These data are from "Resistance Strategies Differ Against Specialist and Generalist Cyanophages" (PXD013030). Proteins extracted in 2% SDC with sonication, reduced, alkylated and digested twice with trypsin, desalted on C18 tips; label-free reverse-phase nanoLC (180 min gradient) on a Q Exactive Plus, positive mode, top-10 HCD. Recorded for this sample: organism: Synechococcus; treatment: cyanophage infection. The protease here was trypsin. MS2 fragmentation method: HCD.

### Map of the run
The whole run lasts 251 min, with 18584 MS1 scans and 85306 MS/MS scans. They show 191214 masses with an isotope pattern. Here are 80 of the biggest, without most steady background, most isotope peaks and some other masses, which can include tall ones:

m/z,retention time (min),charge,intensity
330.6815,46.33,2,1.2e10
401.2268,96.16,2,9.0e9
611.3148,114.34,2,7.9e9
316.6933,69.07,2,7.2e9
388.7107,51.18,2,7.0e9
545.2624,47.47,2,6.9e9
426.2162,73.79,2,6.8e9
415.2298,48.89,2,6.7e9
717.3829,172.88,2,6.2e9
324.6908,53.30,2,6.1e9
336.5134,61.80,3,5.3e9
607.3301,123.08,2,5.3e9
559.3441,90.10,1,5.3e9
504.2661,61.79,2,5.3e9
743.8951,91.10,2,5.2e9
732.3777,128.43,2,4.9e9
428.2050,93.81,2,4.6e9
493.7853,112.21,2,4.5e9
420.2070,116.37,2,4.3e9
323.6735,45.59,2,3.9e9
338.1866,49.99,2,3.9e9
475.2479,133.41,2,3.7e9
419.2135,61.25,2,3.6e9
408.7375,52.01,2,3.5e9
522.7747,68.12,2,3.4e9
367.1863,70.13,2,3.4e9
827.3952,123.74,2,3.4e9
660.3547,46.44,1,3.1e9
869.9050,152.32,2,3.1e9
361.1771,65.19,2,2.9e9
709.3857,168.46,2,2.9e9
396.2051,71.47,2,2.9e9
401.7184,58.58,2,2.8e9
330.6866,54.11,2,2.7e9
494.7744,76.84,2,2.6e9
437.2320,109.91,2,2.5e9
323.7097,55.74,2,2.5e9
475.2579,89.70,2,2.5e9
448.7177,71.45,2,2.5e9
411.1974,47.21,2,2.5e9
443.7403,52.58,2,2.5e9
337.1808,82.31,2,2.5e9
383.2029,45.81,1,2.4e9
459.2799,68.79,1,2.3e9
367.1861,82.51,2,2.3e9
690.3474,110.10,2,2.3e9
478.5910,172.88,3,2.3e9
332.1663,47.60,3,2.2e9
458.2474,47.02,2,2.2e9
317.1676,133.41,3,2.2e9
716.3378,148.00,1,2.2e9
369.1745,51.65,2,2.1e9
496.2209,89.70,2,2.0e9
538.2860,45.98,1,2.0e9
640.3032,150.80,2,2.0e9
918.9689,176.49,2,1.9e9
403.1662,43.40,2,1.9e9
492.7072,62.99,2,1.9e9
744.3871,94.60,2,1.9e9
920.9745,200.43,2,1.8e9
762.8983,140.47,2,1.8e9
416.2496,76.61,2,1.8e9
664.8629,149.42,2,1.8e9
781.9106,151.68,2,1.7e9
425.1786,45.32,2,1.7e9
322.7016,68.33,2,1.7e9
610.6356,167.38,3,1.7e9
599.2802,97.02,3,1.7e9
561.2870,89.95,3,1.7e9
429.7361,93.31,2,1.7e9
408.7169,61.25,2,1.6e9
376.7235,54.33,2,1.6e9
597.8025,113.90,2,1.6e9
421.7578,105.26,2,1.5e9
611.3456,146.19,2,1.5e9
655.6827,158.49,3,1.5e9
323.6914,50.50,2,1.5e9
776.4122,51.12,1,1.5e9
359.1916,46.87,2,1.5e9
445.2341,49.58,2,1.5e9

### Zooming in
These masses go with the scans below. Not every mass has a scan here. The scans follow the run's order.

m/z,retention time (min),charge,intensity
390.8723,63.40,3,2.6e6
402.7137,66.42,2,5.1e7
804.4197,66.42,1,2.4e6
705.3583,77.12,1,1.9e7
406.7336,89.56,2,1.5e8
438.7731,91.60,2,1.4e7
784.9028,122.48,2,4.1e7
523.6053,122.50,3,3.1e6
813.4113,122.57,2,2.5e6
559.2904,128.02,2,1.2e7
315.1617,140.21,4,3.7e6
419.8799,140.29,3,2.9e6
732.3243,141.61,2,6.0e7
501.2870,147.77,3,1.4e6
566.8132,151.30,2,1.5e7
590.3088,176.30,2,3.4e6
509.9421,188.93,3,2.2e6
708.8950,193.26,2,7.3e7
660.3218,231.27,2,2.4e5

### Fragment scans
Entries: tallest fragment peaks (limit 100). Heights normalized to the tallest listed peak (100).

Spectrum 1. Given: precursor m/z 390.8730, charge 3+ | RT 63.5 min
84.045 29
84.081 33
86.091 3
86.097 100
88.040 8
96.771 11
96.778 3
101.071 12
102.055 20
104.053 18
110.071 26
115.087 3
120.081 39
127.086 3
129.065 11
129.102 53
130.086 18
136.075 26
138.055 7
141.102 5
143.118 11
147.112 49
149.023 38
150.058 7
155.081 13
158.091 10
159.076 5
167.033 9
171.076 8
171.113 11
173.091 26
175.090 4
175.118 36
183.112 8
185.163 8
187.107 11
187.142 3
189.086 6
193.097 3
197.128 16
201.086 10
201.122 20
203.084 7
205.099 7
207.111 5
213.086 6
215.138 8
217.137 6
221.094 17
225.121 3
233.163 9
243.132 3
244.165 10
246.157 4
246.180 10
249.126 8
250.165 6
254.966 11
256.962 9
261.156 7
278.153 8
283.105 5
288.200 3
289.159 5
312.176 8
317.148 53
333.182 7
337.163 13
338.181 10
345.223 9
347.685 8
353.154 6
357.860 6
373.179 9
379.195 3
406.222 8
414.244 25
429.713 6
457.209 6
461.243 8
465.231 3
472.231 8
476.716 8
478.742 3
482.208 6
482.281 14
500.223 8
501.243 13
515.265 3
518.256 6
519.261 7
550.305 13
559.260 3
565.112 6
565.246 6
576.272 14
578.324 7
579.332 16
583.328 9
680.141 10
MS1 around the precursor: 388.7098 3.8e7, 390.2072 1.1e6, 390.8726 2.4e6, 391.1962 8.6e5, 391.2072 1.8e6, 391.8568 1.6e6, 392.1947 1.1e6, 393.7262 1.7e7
Fragment ions: {"y1 +R": 175.118, "y2 +H": 312.176, "y4 +GL": 482.281, "y5 +T": 583.328, "y7++ +M(ox)Q": 429.713, "y8++ +A": 465.231, "y1-NH3": 158.091, "y6-NH3++": 347.685, "b2-NH3": 225.121, "a1": 101.071, "imm(Q-NH3)": 84.045, "imm(L/I)": 86.097, "imm(M)": 104.053, "imm(H)": 110.071}
Putative IDs:
1) QLAM(ox)QTGLHR (99%)

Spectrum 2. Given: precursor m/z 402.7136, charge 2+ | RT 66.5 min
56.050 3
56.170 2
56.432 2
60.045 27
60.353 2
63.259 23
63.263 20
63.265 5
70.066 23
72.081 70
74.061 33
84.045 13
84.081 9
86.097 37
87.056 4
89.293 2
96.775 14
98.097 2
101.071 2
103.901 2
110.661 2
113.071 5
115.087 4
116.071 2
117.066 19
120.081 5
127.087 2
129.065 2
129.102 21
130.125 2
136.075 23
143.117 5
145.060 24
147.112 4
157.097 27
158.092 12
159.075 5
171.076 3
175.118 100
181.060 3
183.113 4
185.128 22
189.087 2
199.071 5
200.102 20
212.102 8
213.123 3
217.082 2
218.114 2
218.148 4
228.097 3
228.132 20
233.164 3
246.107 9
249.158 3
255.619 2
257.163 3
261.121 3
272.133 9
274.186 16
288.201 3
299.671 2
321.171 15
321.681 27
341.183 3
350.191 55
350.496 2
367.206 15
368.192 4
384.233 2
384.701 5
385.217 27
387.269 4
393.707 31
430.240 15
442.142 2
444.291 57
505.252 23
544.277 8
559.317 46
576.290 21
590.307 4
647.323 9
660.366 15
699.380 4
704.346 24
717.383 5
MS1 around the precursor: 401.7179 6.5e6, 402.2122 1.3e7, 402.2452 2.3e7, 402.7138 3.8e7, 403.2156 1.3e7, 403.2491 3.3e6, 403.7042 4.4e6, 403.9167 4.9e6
Fragment ions: {"y1 +R": 175.118, "y2 +V": 274.186, "y3 +L": 387.269, "y4 +G": 444.291, "y5 +D": 559.317, "y6 +T": 660.366, "y7 +G": 717.383, "b2 +SG": 145.060, "b3 +T": 246.107, "y1-NH3": 158.092, "y2-NH3": 257.163, "y6-H2O++": 321.681, "y7-H2O": 699.380, "y7-H2O++": 350.191, "b3-H2O": 228.097, "a1": 60.045, "a2": 117.066, "a3": 218.114, "p-H2O++": 393.707, "GT internal": 159.075, "TD-CO internal": 189.087, "TD-H2O internal": 199.071, "TD internal": 217.082, "imm(V)": 72.081, "imm(T)": 74.061, "imm(L/I)": 86.097}
Putative IDs:
1) SGTDGLVR (99%)

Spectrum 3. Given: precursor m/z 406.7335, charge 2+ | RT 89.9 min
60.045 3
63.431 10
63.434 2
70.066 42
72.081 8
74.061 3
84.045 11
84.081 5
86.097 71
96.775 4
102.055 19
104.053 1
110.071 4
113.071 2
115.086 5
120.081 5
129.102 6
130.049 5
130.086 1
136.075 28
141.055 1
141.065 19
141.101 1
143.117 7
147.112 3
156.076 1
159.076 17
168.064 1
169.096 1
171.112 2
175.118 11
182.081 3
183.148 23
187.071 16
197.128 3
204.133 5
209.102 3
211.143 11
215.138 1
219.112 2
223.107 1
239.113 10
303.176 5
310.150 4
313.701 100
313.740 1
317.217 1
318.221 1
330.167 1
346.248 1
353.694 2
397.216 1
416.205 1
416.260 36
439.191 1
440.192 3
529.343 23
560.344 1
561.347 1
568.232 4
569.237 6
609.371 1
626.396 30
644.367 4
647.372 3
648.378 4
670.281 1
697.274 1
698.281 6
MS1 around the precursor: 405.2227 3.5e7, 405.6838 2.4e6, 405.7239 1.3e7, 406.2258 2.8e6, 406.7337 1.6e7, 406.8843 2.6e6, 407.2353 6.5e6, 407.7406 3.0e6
Fragment ions: {"y1 +R": 175.118, "y4 +AVA": 416.260, "y5 +L": 529.343, "y6 +P": 626.396, "y6++": 313.701, "b1 +(cam)-E": 187.071, "y6-NH3": 609.371, "a1": 159.076, "AV-CO internal": 143.117, "AV internal": 171.112, "PL-CO internal": 183.148, "PL internal": 211.143, "imm(P)": 70.066, "imm(V)": 72.081, "imm(E-H2O)": 84.045, "imm(L/I)": 86.097, "imm(E)": 102.055}
Putative IDs:
1) (cam)-EPLAVAR (80%)

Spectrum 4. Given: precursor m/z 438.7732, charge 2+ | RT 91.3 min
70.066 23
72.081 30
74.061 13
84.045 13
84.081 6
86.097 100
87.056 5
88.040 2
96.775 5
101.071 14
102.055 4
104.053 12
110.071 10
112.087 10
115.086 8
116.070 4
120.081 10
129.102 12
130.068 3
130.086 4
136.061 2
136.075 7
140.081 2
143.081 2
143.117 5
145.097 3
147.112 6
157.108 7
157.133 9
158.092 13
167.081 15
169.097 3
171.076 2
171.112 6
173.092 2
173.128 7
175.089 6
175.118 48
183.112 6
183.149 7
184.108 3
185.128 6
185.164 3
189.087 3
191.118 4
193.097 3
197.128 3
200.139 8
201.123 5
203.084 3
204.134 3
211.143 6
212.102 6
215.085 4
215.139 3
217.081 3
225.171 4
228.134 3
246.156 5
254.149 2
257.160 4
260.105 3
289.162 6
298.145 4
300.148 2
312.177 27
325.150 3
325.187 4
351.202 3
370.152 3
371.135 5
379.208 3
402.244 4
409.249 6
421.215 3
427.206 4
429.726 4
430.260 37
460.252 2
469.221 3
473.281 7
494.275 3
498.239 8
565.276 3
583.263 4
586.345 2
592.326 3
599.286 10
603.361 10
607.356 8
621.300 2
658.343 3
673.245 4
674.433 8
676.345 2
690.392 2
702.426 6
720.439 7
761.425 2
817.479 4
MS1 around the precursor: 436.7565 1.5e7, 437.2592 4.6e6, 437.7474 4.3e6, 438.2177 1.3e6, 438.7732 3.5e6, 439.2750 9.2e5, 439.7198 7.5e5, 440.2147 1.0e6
Fragment ions: {"y1 +R": 175.118, "y4 +GYV": 494.275, "y5 +L": 607.356, "y6 +L": 720.439, "b5": 603.361, "b6 +V": 702.426, "y1-H2O": 157.108, "y1-NH3": 158.092, "y2-NH3": 257.160, "a6": 674.433, "p-NH3++": 430.260, "imm(V)": 72.081, "imm(L/I)": 86.097, "imm(R-NH3)": 112.087, "imm(Y)": 136.075}
Putative IDs:
1) RLLGYVR (99%)

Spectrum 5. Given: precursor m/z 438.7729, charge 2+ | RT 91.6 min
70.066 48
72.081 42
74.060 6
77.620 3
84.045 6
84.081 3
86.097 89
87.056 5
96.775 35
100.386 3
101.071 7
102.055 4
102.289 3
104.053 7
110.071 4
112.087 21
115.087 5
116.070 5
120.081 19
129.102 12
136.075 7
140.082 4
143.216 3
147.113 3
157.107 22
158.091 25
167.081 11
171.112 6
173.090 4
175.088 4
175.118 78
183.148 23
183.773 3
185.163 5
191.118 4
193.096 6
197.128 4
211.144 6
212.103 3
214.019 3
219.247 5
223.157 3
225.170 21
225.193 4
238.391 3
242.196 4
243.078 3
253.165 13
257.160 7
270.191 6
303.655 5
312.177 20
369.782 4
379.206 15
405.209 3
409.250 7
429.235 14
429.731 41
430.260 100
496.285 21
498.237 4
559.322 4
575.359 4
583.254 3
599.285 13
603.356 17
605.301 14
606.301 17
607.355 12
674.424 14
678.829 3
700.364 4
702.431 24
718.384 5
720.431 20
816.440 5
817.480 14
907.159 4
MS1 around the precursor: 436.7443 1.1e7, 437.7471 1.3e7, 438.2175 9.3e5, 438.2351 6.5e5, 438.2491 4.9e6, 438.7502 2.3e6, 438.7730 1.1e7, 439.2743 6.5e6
Same precursor as scan 4 and at about the same time. Shared peaks include that scan's b5, b6, y1, y5 and y6.
Fragment ions: {"y1 +R": 175.118, "y5": 607.355, "y6 +L": 720.431, "b2 +RL": 270.191, "b5 +LGY": 603.356, "b6 +V": 702.431, "y1-H2O": 157.107, "y1-NH3": 158.091, "y2-NH3": 257.160, "b2-NH3": 253.165, "a2": 242.196, "a5": 575.359, "p-NH3++": 430.260, "LG internal": 171.112, "imm(V)": 72.081, "imm(L/I)": 86.097, "imm(R-NH3)": 112.087, "imm(Y)": 136.075}
Putative IDs:
1) RLLGYVR (85%)

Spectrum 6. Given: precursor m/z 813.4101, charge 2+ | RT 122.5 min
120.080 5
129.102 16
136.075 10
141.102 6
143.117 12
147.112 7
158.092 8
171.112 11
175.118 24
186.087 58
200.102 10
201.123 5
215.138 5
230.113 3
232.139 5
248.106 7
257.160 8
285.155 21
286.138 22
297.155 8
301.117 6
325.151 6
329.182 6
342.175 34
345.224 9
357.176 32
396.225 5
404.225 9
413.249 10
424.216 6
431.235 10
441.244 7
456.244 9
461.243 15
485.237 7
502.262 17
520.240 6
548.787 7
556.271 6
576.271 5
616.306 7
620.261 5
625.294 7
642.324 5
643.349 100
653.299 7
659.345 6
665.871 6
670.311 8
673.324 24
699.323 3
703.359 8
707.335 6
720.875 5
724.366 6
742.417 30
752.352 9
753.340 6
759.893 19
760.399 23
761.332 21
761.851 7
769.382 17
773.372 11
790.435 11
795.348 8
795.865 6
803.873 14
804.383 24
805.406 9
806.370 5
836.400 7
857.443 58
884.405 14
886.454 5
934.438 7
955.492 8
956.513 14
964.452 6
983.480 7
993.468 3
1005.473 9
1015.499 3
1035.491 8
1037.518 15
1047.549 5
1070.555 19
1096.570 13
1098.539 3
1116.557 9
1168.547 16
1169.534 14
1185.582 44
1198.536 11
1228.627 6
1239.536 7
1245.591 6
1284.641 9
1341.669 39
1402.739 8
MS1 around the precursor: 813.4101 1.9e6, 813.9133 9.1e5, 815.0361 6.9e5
Fragment ions: {"y1 +R": 175.118, "y3 +TQ": 404.225, "y6 +PAA": 643.349, "y7 +V": 742.417, "y8 +D": 857.443, "y9 +V": 956.513, "y10 +N": 1070.555, "y11 +D": 1185.582, "y12 +V": 1284.641, "y13 +G": 1341.669, "y14++ +V": 720.875, "b2 +(cam)-AG": 186.087, "b3 +V": 285.155, "b4 +G": 342.175, "b5 +V": 441.244, "b6 +D": 556.271, "b7 +N": 670.311, "b8 +V": 769.382, "b9 +D": 884.405, "b10 +V": 983.480, "y11-NH3": 1168.547, "b8-NH3": 752.352, "a2": 158.092, "a3": 257.160, "a5": 413.249, "TQ internal": 230.113}
Putative IDs:
1) (cam)-AGVGVDNVDVPAATQR (65%)

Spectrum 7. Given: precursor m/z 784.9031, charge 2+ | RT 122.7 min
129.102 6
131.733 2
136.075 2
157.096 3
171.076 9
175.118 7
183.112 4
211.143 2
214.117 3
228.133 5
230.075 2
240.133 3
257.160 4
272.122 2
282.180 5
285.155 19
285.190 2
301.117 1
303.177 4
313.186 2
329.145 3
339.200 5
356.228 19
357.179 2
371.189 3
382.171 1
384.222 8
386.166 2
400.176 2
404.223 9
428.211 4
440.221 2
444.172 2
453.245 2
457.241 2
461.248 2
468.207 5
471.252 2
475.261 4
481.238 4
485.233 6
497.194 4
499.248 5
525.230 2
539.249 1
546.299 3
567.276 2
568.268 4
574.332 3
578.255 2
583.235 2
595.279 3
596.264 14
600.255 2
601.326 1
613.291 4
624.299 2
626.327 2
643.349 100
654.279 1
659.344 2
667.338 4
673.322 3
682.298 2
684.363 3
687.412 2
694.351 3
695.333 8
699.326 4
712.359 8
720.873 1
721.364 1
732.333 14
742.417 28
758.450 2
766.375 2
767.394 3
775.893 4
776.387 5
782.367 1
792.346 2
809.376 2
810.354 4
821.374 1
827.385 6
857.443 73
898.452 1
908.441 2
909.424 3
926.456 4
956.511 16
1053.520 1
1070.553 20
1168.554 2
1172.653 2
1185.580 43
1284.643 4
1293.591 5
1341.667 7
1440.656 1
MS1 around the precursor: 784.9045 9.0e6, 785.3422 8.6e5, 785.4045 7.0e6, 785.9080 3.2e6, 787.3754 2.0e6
Fragment ions: {"y1 +R": 175.118, "y2 +Q": 303.177, "y3 +T": 404.223, "y4 +A": 475.261, "y5 +A": 546.299, "y6 +P": 643.349, "y7 +V": 742.417, "y8 +D": 857.443, "y9 +V": 956.511, "y10 +N": 1070.553, "y11 +D": 1185.580, "y12 +V": 1284.643, "y13 +G": 1341.667, "y14++ +V": 720.873, "b3 +AGV": 228.133, "b4 +G": 285.155, "b5 +V": 384.222, "b6 +D": 499.248, "b7 +N": 613.291, "b8 +V": 712.359, "b9 +D": 827.385, "b10 +V": 926.456, "y6-NH3": 626.327, "y10-NH3": 1053.520, "y11-NH3": 1168.554, "b6-H2O": 481.238, "b7-H2O": 595.279, "b7-NH3": 596.264, "b8-H2O": 694.351, "b8-NH3": 695.333, "b9-H2O": 809.376, "b9-NH3": 810.354, "b10-H2O": 908.441, "b10-NH3": 909.424, "a4": 257.160, "a5": 356.228, "a6": 471.252, "a8": 684.363, "p-H2O++": 775.893, "p-NH3++": 776.387, "GV-CO internal": 129.102, "GV internal": 157.096, "NV internal": 214.117, "DN internal": 230.075, "PAA internal": 240.133, "GVD internal": 272.122, "GVGV internal": 313.186, "VDN internal": 329.145, "VPAA internal": 339.200, "VGVD internal": 371.189, "GVDN internal": 386.166, "VDNV internal": 428.211, "DNVD internal": 444.172}
Putative IDs:
1) AGVGVDNVDVPAATQR (99%)

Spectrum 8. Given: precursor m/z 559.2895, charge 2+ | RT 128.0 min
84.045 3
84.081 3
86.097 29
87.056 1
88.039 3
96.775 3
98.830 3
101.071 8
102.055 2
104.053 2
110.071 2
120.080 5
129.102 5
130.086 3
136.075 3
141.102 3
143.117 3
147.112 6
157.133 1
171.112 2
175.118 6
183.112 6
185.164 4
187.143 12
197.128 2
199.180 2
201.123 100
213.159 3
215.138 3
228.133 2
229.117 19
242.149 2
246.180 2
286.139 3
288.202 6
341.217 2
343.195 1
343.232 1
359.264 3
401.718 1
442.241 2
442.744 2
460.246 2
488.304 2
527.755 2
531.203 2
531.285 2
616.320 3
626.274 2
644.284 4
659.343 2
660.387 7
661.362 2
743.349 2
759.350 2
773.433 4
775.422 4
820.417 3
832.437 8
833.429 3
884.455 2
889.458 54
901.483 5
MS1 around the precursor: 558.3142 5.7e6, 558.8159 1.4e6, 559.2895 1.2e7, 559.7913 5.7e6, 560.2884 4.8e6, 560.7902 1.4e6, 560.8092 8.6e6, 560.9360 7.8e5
Fragment ions: {"y1 +K": 147.112, "y2 +V": 246.180, "y3 +L": 359.264, "y4 +E": 488.304, "y6 +TA": 660.387, "y7 +D": 775.422, "y8 +G": 832.437, "y9 +G": 889.458, "b2 +DL": 229.117, "b3 +G": 286.139, "y1-H2O": 129.102, "y1-NH3": 130.086, "a1": 88.039, "a2": 201.123, "LG-CO internal": 143.117, "LG internal": 171.112, "LV-CO internal": 185.164, "LV internal": 213.159, "LGG internal": 228.133, "imm(E-H2O)": 84.045, "imm(K-NH3)": 84.081, "imm(L/I)": 86.097, "imm(E)": 102.055}
Putative IDs:
1) DLGGDTAELVK (99%)

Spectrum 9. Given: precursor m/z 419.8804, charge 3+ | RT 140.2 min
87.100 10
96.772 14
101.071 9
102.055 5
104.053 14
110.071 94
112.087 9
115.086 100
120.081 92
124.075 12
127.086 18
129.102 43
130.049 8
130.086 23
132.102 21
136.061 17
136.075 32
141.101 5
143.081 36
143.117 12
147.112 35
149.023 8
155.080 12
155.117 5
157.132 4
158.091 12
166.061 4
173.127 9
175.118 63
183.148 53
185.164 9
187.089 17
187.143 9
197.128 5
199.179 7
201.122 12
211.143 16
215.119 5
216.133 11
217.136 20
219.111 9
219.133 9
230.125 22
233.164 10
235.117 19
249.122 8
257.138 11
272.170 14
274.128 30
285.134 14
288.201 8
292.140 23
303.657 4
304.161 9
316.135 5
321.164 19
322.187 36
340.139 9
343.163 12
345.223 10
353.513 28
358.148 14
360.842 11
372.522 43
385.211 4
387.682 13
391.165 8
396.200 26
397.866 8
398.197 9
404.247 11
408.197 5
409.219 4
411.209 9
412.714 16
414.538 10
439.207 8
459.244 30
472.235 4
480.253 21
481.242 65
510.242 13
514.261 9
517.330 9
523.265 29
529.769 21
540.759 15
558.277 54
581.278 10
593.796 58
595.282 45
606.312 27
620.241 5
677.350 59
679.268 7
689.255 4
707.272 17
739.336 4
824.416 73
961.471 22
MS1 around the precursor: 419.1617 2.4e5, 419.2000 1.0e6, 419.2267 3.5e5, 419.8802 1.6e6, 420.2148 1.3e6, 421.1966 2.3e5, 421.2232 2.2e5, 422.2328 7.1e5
Fragment ions: {"y1 +R": 175.118, "y2 +F": 322.187, "y3 +H": 459.244, "y3++": 230.125, "y4 +F": 606.312, "y4++": 303.657, "y5 +A": 677.350, "y6 +F": 824.416, "y6++": 412.714, "y7 +H": 961.471, "y7++": 481.242, "y8++ +P": 529.769, "y8+++": 353.513, "y9++ +G": 558.277, "y9+++": 372.522, "y10++ +A": 593.796, "y10+++": 396.200, "b2 +AA": 143.081, "b6": 581.278, "y1-NH3": 158.091, "a2": 115.086, "GP-CO internal": 127.086, "GP internal": 155.080, "FA internal": 219.111, "PH internal": 235.117, "HF-CO internal": 257.138, "HF internal": 285.134, "GPH internal": 292.140, "GPHF internal": 439.207, "imm(H)": 110.071, "imm(R-NH3)": 112.087, "imm(F)": 120.081}
Putative IDs:
1) AAGPHFAFHFR (99%)

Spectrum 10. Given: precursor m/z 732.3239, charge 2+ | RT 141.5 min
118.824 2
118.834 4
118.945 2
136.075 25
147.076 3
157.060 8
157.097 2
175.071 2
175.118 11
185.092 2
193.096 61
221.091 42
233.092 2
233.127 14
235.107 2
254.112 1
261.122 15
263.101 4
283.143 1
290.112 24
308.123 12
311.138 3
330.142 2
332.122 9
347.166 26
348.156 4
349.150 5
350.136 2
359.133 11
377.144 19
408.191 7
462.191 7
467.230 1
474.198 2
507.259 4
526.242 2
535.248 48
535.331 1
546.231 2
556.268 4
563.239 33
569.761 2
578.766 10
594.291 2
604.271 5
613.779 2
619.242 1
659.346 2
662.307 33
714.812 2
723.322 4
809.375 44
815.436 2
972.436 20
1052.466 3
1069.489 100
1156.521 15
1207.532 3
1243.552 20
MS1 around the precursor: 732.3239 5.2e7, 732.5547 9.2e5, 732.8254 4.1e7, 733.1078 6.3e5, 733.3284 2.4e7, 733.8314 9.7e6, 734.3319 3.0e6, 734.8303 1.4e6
Fragment ions: {"y1 +R": 175.118, "y3 +GD": 347.166, "y4 +D": 462.191, "y5 +T": 563.239, "y6 +V": 662.307, "y7 +F": 809.375, "y8 +Y": 972.436, "y9 +P": 1069.489, "y9++": 535.248, "y10 +S": 1156.521, "y10++": 578.766, "y11 +S": 1243.552, "b2 +GY": 221.091, "b3 +S": 308.123, "y3-NH3": 330.142, "y9-NH3": 1052.466, "y9-H2O++": 526.242, "y10-H2O++": 569.761, "b3-H2O": 290.112, "b4-H2O": 377.144, "b5-H2O": 474.198, "a2": 193.096, "p-H2O++": 723.322, "SS-CO internal": 147.076, "SS-H2O internal": 157.060, "SP-CO internal": 157.097, "SS internal": 175.071, "SP internal": 185.092, "PY-CO internal": 233.127, "PY internal": 261.122, "YF-CO internal": 283.143, "YF internal": 311.138, "SPY internal": 348.156, "PYF internal": 408.191, "PYFV internal": 507.259, "imm(Y)": 136.075}
Putative IDs:
1) GYSSPYFVTDGDR (99%)

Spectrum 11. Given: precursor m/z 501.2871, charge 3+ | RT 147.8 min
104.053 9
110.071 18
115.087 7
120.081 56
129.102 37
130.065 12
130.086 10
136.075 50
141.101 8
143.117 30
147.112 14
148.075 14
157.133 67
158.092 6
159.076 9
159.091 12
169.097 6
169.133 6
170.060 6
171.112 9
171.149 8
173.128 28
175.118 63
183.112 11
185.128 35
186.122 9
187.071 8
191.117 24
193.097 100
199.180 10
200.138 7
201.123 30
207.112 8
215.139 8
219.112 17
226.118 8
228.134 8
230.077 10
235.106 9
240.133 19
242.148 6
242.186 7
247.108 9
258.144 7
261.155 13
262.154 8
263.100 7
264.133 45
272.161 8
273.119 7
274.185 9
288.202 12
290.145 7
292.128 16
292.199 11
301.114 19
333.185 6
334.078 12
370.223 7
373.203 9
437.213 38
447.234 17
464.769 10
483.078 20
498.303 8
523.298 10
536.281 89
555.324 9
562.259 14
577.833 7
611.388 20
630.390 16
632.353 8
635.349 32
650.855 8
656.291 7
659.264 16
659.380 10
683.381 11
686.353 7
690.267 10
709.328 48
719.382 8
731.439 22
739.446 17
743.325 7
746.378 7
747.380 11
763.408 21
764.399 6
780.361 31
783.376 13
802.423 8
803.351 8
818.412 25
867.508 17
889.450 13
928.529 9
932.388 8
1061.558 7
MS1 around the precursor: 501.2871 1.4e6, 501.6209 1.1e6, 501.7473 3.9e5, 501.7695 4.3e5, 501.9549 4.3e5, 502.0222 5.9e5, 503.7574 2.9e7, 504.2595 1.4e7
Fragment ions: {"y1 +R": 175.118, "y2 +D": 290.145, "y3 +F": 437.213, "y3++": 219.112, "y4 +V": 536.281, "y5 +V": 635.349, "y6 +Q": 763.408, "y9 +GIQ": 1061.558, "b2 +AI": 185.128, "b5 +AK(cam)G": 498.303, "b6 +I": 611.388, "b7 +Q": 739.446, "b7++": 370.223, "b8 +Q": 867.508, "y1-NH3": 158.092, "y2-NH3": 273.119, "y6-NH3": 746.378, "y6-H2O++": 373.203, "y11-NH3++": 650.855, "a2": 157.133, "imm(F)": 120.081}
Putative IDs:
1) AIAK(cam)GIQQVVFDR (55%)
2) (cam)-AIAKGIQQVVFDR (15%)

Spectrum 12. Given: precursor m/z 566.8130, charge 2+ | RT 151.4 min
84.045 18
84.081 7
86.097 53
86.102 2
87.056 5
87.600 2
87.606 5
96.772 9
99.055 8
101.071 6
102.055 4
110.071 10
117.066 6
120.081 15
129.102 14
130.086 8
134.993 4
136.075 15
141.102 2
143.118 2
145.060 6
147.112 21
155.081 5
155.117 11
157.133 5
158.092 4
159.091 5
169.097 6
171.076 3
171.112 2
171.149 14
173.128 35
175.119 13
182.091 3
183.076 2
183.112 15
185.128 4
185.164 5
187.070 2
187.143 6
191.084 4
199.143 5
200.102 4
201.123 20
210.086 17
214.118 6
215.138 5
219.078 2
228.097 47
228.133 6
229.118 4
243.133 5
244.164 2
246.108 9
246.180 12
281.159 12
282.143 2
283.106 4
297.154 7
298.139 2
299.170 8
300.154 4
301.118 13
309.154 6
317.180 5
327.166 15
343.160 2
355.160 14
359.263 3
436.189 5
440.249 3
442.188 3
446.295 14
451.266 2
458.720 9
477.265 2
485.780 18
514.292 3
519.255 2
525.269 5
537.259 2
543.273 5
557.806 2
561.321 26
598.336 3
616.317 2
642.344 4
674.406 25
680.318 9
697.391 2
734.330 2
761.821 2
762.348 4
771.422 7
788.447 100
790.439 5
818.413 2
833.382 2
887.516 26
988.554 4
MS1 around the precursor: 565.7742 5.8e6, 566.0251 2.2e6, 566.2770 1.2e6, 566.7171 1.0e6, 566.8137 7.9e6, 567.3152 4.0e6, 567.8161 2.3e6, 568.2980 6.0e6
Fragment ions: {"y1 +K": 147.112, "y2 +V": 246.180, "y3 +L": 359.263, "y4 +S": 446.295, "y5 +D": 561.321, "y6 +L": 674.406, "y7 +N": 788.447, "y8 +V": 887.516, "y9 +T": 988.554, "b2 +GS": 145.060, "b3 +T": 246.108, "y1-H2O": 129.102, "y1-NH3": 130.086, "y7-NH3": 771.422, "y9-H2O++": 485.780, "b3-H2O": 228.097, "b4-H2O": 327.166, "b5-NH3": 442.188, "a2": 117.066, "p-H2O++": 557.806, "TV-CO internal": 173.128, "TV-H2O internal": 183.112, "TV internal": 201.123, "VN internal": 214.118, "NL internal": 228.133, "LD internal": 229.118, "NLD internal": 343.160, "imm(K-NH3)": 84.081, "imm(L/I)": 86.097, "imm(N)": 87.056}
Putative IDs:
1) GSTVNLDSLVK (99%)

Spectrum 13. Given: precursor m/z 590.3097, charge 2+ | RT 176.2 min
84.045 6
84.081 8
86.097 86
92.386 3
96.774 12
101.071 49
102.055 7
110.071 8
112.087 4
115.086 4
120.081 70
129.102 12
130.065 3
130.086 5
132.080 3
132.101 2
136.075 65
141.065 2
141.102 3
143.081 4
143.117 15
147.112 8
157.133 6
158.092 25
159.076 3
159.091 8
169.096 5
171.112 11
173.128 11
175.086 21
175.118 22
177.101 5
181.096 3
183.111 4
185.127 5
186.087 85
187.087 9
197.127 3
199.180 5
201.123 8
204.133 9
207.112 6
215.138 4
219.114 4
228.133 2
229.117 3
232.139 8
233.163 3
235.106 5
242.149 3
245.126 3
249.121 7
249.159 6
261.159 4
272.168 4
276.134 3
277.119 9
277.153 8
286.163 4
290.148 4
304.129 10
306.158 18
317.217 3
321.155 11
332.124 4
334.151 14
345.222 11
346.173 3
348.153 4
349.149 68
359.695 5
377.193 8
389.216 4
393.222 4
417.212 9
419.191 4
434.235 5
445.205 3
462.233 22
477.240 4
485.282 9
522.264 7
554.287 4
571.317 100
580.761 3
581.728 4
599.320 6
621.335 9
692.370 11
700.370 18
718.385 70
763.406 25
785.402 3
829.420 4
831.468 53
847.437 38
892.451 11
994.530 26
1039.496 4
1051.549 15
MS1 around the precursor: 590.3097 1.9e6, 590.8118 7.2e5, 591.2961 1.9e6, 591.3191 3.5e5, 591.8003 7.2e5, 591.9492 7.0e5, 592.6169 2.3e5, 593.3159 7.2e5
Fragment ions: {"y1 +R": 175.118, "y2 +G": 232.139, "y3 +I": 345.222, "y5 +PE": 571.317, "y5++": 286.163, "y6 +F": 718.385, "y6++": 359.695, "y7 +L": 831.468, "y8 +Y": 994.530, "y9 +G": 1051.549, "b2 +(cam)-AG": 186.087, "b3 +Y": 349.149, "b4 +L": 462.233, "y5-NH3": 554.287, "y6-H2O": 700.370, "a1": 101.071, "a2": 158.092, "a3": 321.155, "a4": 434.235, "IG-CO internal": 143.117, "IG internal": 171.112, "LF-CO internal": 233.163, "FP internal": 245.126, "YL-CO internal": 249.159, "LF internal": 261.159, "YL internal": 277.153, "imm(E-H2O)": 84.045, "imm(L/I)": 86.097, "imm(E)": 102.055, "imm(R-NH3)": 112.087, "imm(F)": 120.081, "imm(Y)": 136.075}
Putative IDs:
1) (cam)-AGYLFPEIGR (85%)

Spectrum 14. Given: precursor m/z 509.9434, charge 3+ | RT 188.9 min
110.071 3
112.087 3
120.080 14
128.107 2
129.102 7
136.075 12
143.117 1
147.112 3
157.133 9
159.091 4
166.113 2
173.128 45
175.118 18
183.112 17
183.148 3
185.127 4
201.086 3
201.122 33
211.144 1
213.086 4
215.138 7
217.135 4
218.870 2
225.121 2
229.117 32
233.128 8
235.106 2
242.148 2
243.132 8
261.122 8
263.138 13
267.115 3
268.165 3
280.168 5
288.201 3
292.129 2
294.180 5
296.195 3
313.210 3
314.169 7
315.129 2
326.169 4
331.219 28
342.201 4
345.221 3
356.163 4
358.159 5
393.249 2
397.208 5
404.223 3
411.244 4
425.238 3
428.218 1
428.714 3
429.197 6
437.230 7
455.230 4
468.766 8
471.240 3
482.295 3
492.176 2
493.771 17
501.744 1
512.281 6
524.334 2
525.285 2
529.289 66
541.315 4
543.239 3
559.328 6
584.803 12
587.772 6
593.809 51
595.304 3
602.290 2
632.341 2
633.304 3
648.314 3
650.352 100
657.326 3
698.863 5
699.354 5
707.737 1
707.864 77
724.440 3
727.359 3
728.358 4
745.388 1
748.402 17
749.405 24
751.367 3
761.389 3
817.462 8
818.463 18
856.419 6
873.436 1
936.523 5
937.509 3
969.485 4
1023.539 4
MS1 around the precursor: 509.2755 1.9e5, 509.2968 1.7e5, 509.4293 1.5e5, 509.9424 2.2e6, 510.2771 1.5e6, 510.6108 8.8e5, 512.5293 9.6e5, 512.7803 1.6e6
Fragment ions: {"y1 +R": 175.118, "y2 +R": 331.219, "y2++": 166.113, "y4 +LD": 559.328, "y4++": 280.168, "y6 +AD": 745.388, "y7++ +Q": 437.230, "y8++ +I": 493.771, "y9++ +A": 529.289, "y10++ +E": 593.809, "y11++ +L": 650.352, "y12++ +D": 707.864, "b2 +LD": 229.117, "b3 +L": 342.201, "b4 +E": 471.240, "b9": 969.485, "y2-H2O": 313.210, "y4-H2O": 541.315, "y5-NH3": 657.326, "y7-NH3": 856.419, "y7-NH3++": 428.714, "y10-H2O++": 584.803, "y12-H2O++": 698.863, "y12-NH3++": 699.354, "a2": 201.122, "AI-CO internal": 157.133, "AI internal": 185.127, "EA internal": 201.086, "LE-CO internal": 215.138, "LE-H2O internal": 225.121, "IQ internal": 242.148, "LE internal": 243.132, "LEA internal": 314.169, "QAD internal": 315.129, "DLE internal": 358.159, "DLEA internal": 429.197, "imm(R-NH3)": 112.087}
Putative IDs:
1) LDLEAIQADLDRR (99%)

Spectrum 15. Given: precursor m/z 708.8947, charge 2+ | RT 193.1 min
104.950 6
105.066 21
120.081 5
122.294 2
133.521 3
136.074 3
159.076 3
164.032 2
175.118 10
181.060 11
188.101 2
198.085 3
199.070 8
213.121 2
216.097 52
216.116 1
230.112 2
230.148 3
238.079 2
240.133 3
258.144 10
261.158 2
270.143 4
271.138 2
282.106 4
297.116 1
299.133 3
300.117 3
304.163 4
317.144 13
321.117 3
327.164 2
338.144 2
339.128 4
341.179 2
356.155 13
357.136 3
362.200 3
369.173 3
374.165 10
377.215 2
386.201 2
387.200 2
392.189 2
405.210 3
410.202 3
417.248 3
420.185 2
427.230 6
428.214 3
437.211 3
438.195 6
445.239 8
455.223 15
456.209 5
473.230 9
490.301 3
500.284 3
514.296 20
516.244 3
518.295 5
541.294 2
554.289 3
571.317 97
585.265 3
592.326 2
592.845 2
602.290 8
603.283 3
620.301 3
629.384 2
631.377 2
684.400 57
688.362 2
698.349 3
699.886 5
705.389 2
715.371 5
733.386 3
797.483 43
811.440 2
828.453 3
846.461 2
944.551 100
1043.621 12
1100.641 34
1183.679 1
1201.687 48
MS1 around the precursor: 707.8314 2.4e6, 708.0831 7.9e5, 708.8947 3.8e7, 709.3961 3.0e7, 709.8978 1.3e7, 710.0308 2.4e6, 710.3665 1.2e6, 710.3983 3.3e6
Fragment ions: {"y1 +R": 175.118, "y2 +E": 304.163, "y3 +L": 417.248, "y4 +P": 514.296, "y5 +G": 571.317, "y6 +I": 684.400, "y7 +L": 797.483, "y8 +F": 944.551, "y9 +V": 1043.621, "y10 +G": 1100.641, "y11 +T": 1201.687, "b2 +SQ": 216.097, "b3 +T": 317.144, "b4 +G": 374.165, "b5 +V": 473.230, "b6 +F": 620.301, "b7 +L": 733.386, "b8 +I": 846.461, "y5-NH3": 554.289, "y11-H2O": 1183.679, "b2-H2O": 198.085, "b2-NH3": 199.070, "b3-H2O": 299.133, "b3-NH3": 300.117, "b4-H2O": 356.155, "b4-NH3": 357.136, "b5-H2O": 455.223, "b5-NH3": 456.209, "b6-H2O": 602.290, "b7-H2O": 715.371, "b8-H2O": 828.453, "a2": 188.101, "a5": 445.239, "a7": 705.389, "p-H2O++": 699.886, "TG internal": 159.076, "QT internal": 230.112, "TGV-H2O internal": 240.133, "TGV internal": 258.144, "FL internal": 261.158, "QTGV internal": 386.201, "TGVF internal": 405.210, "imm(F)": 120.081}
Putative IDs:
1) SQTGVFLIGPLER (99%)

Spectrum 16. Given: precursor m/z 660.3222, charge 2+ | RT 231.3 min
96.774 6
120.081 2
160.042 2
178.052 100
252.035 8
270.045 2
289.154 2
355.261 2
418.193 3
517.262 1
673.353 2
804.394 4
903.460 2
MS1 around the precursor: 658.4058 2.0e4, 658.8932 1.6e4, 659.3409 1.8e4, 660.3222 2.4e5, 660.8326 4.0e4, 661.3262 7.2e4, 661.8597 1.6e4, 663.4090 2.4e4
Fragment ions: nothing assigned
Putative IDs: none found

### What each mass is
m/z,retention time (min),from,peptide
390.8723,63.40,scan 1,QLAM(ox)QTGLHR
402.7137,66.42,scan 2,SGTDGLVR
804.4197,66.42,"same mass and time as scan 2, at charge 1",SGTDGLVR
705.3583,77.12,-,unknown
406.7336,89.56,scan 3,(cam)-EPLAVAR (uncertain)
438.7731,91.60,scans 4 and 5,RLLGYVR
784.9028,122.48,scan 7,AGVGVDNVDVPAATQR
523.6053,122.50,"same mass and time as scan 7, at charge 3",AGVGVDNVDVPAATQR
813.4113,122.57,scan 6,(cam)-AGVGVDNVDVPAATQR (uncertain)
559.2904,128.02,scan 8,DLGGDTAELVK
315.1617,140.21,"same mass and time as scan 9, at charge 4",AAGPHFAFHFR
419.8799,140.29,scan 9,AAGPHFAFHFR
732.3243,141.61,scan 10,GYSSPYFVTDGDR
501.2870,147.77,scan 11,AIAK(cam)GIQQVVFDR (uncertain)
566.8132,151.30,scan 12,GSTVNLDSLVK
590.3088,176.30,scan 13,(cam)-AGYLFPEIGR
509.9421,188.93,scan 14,LDLEAIQADLDRR
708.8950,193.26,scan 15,SQTGVFLIGPLER
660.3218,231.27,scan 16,unknown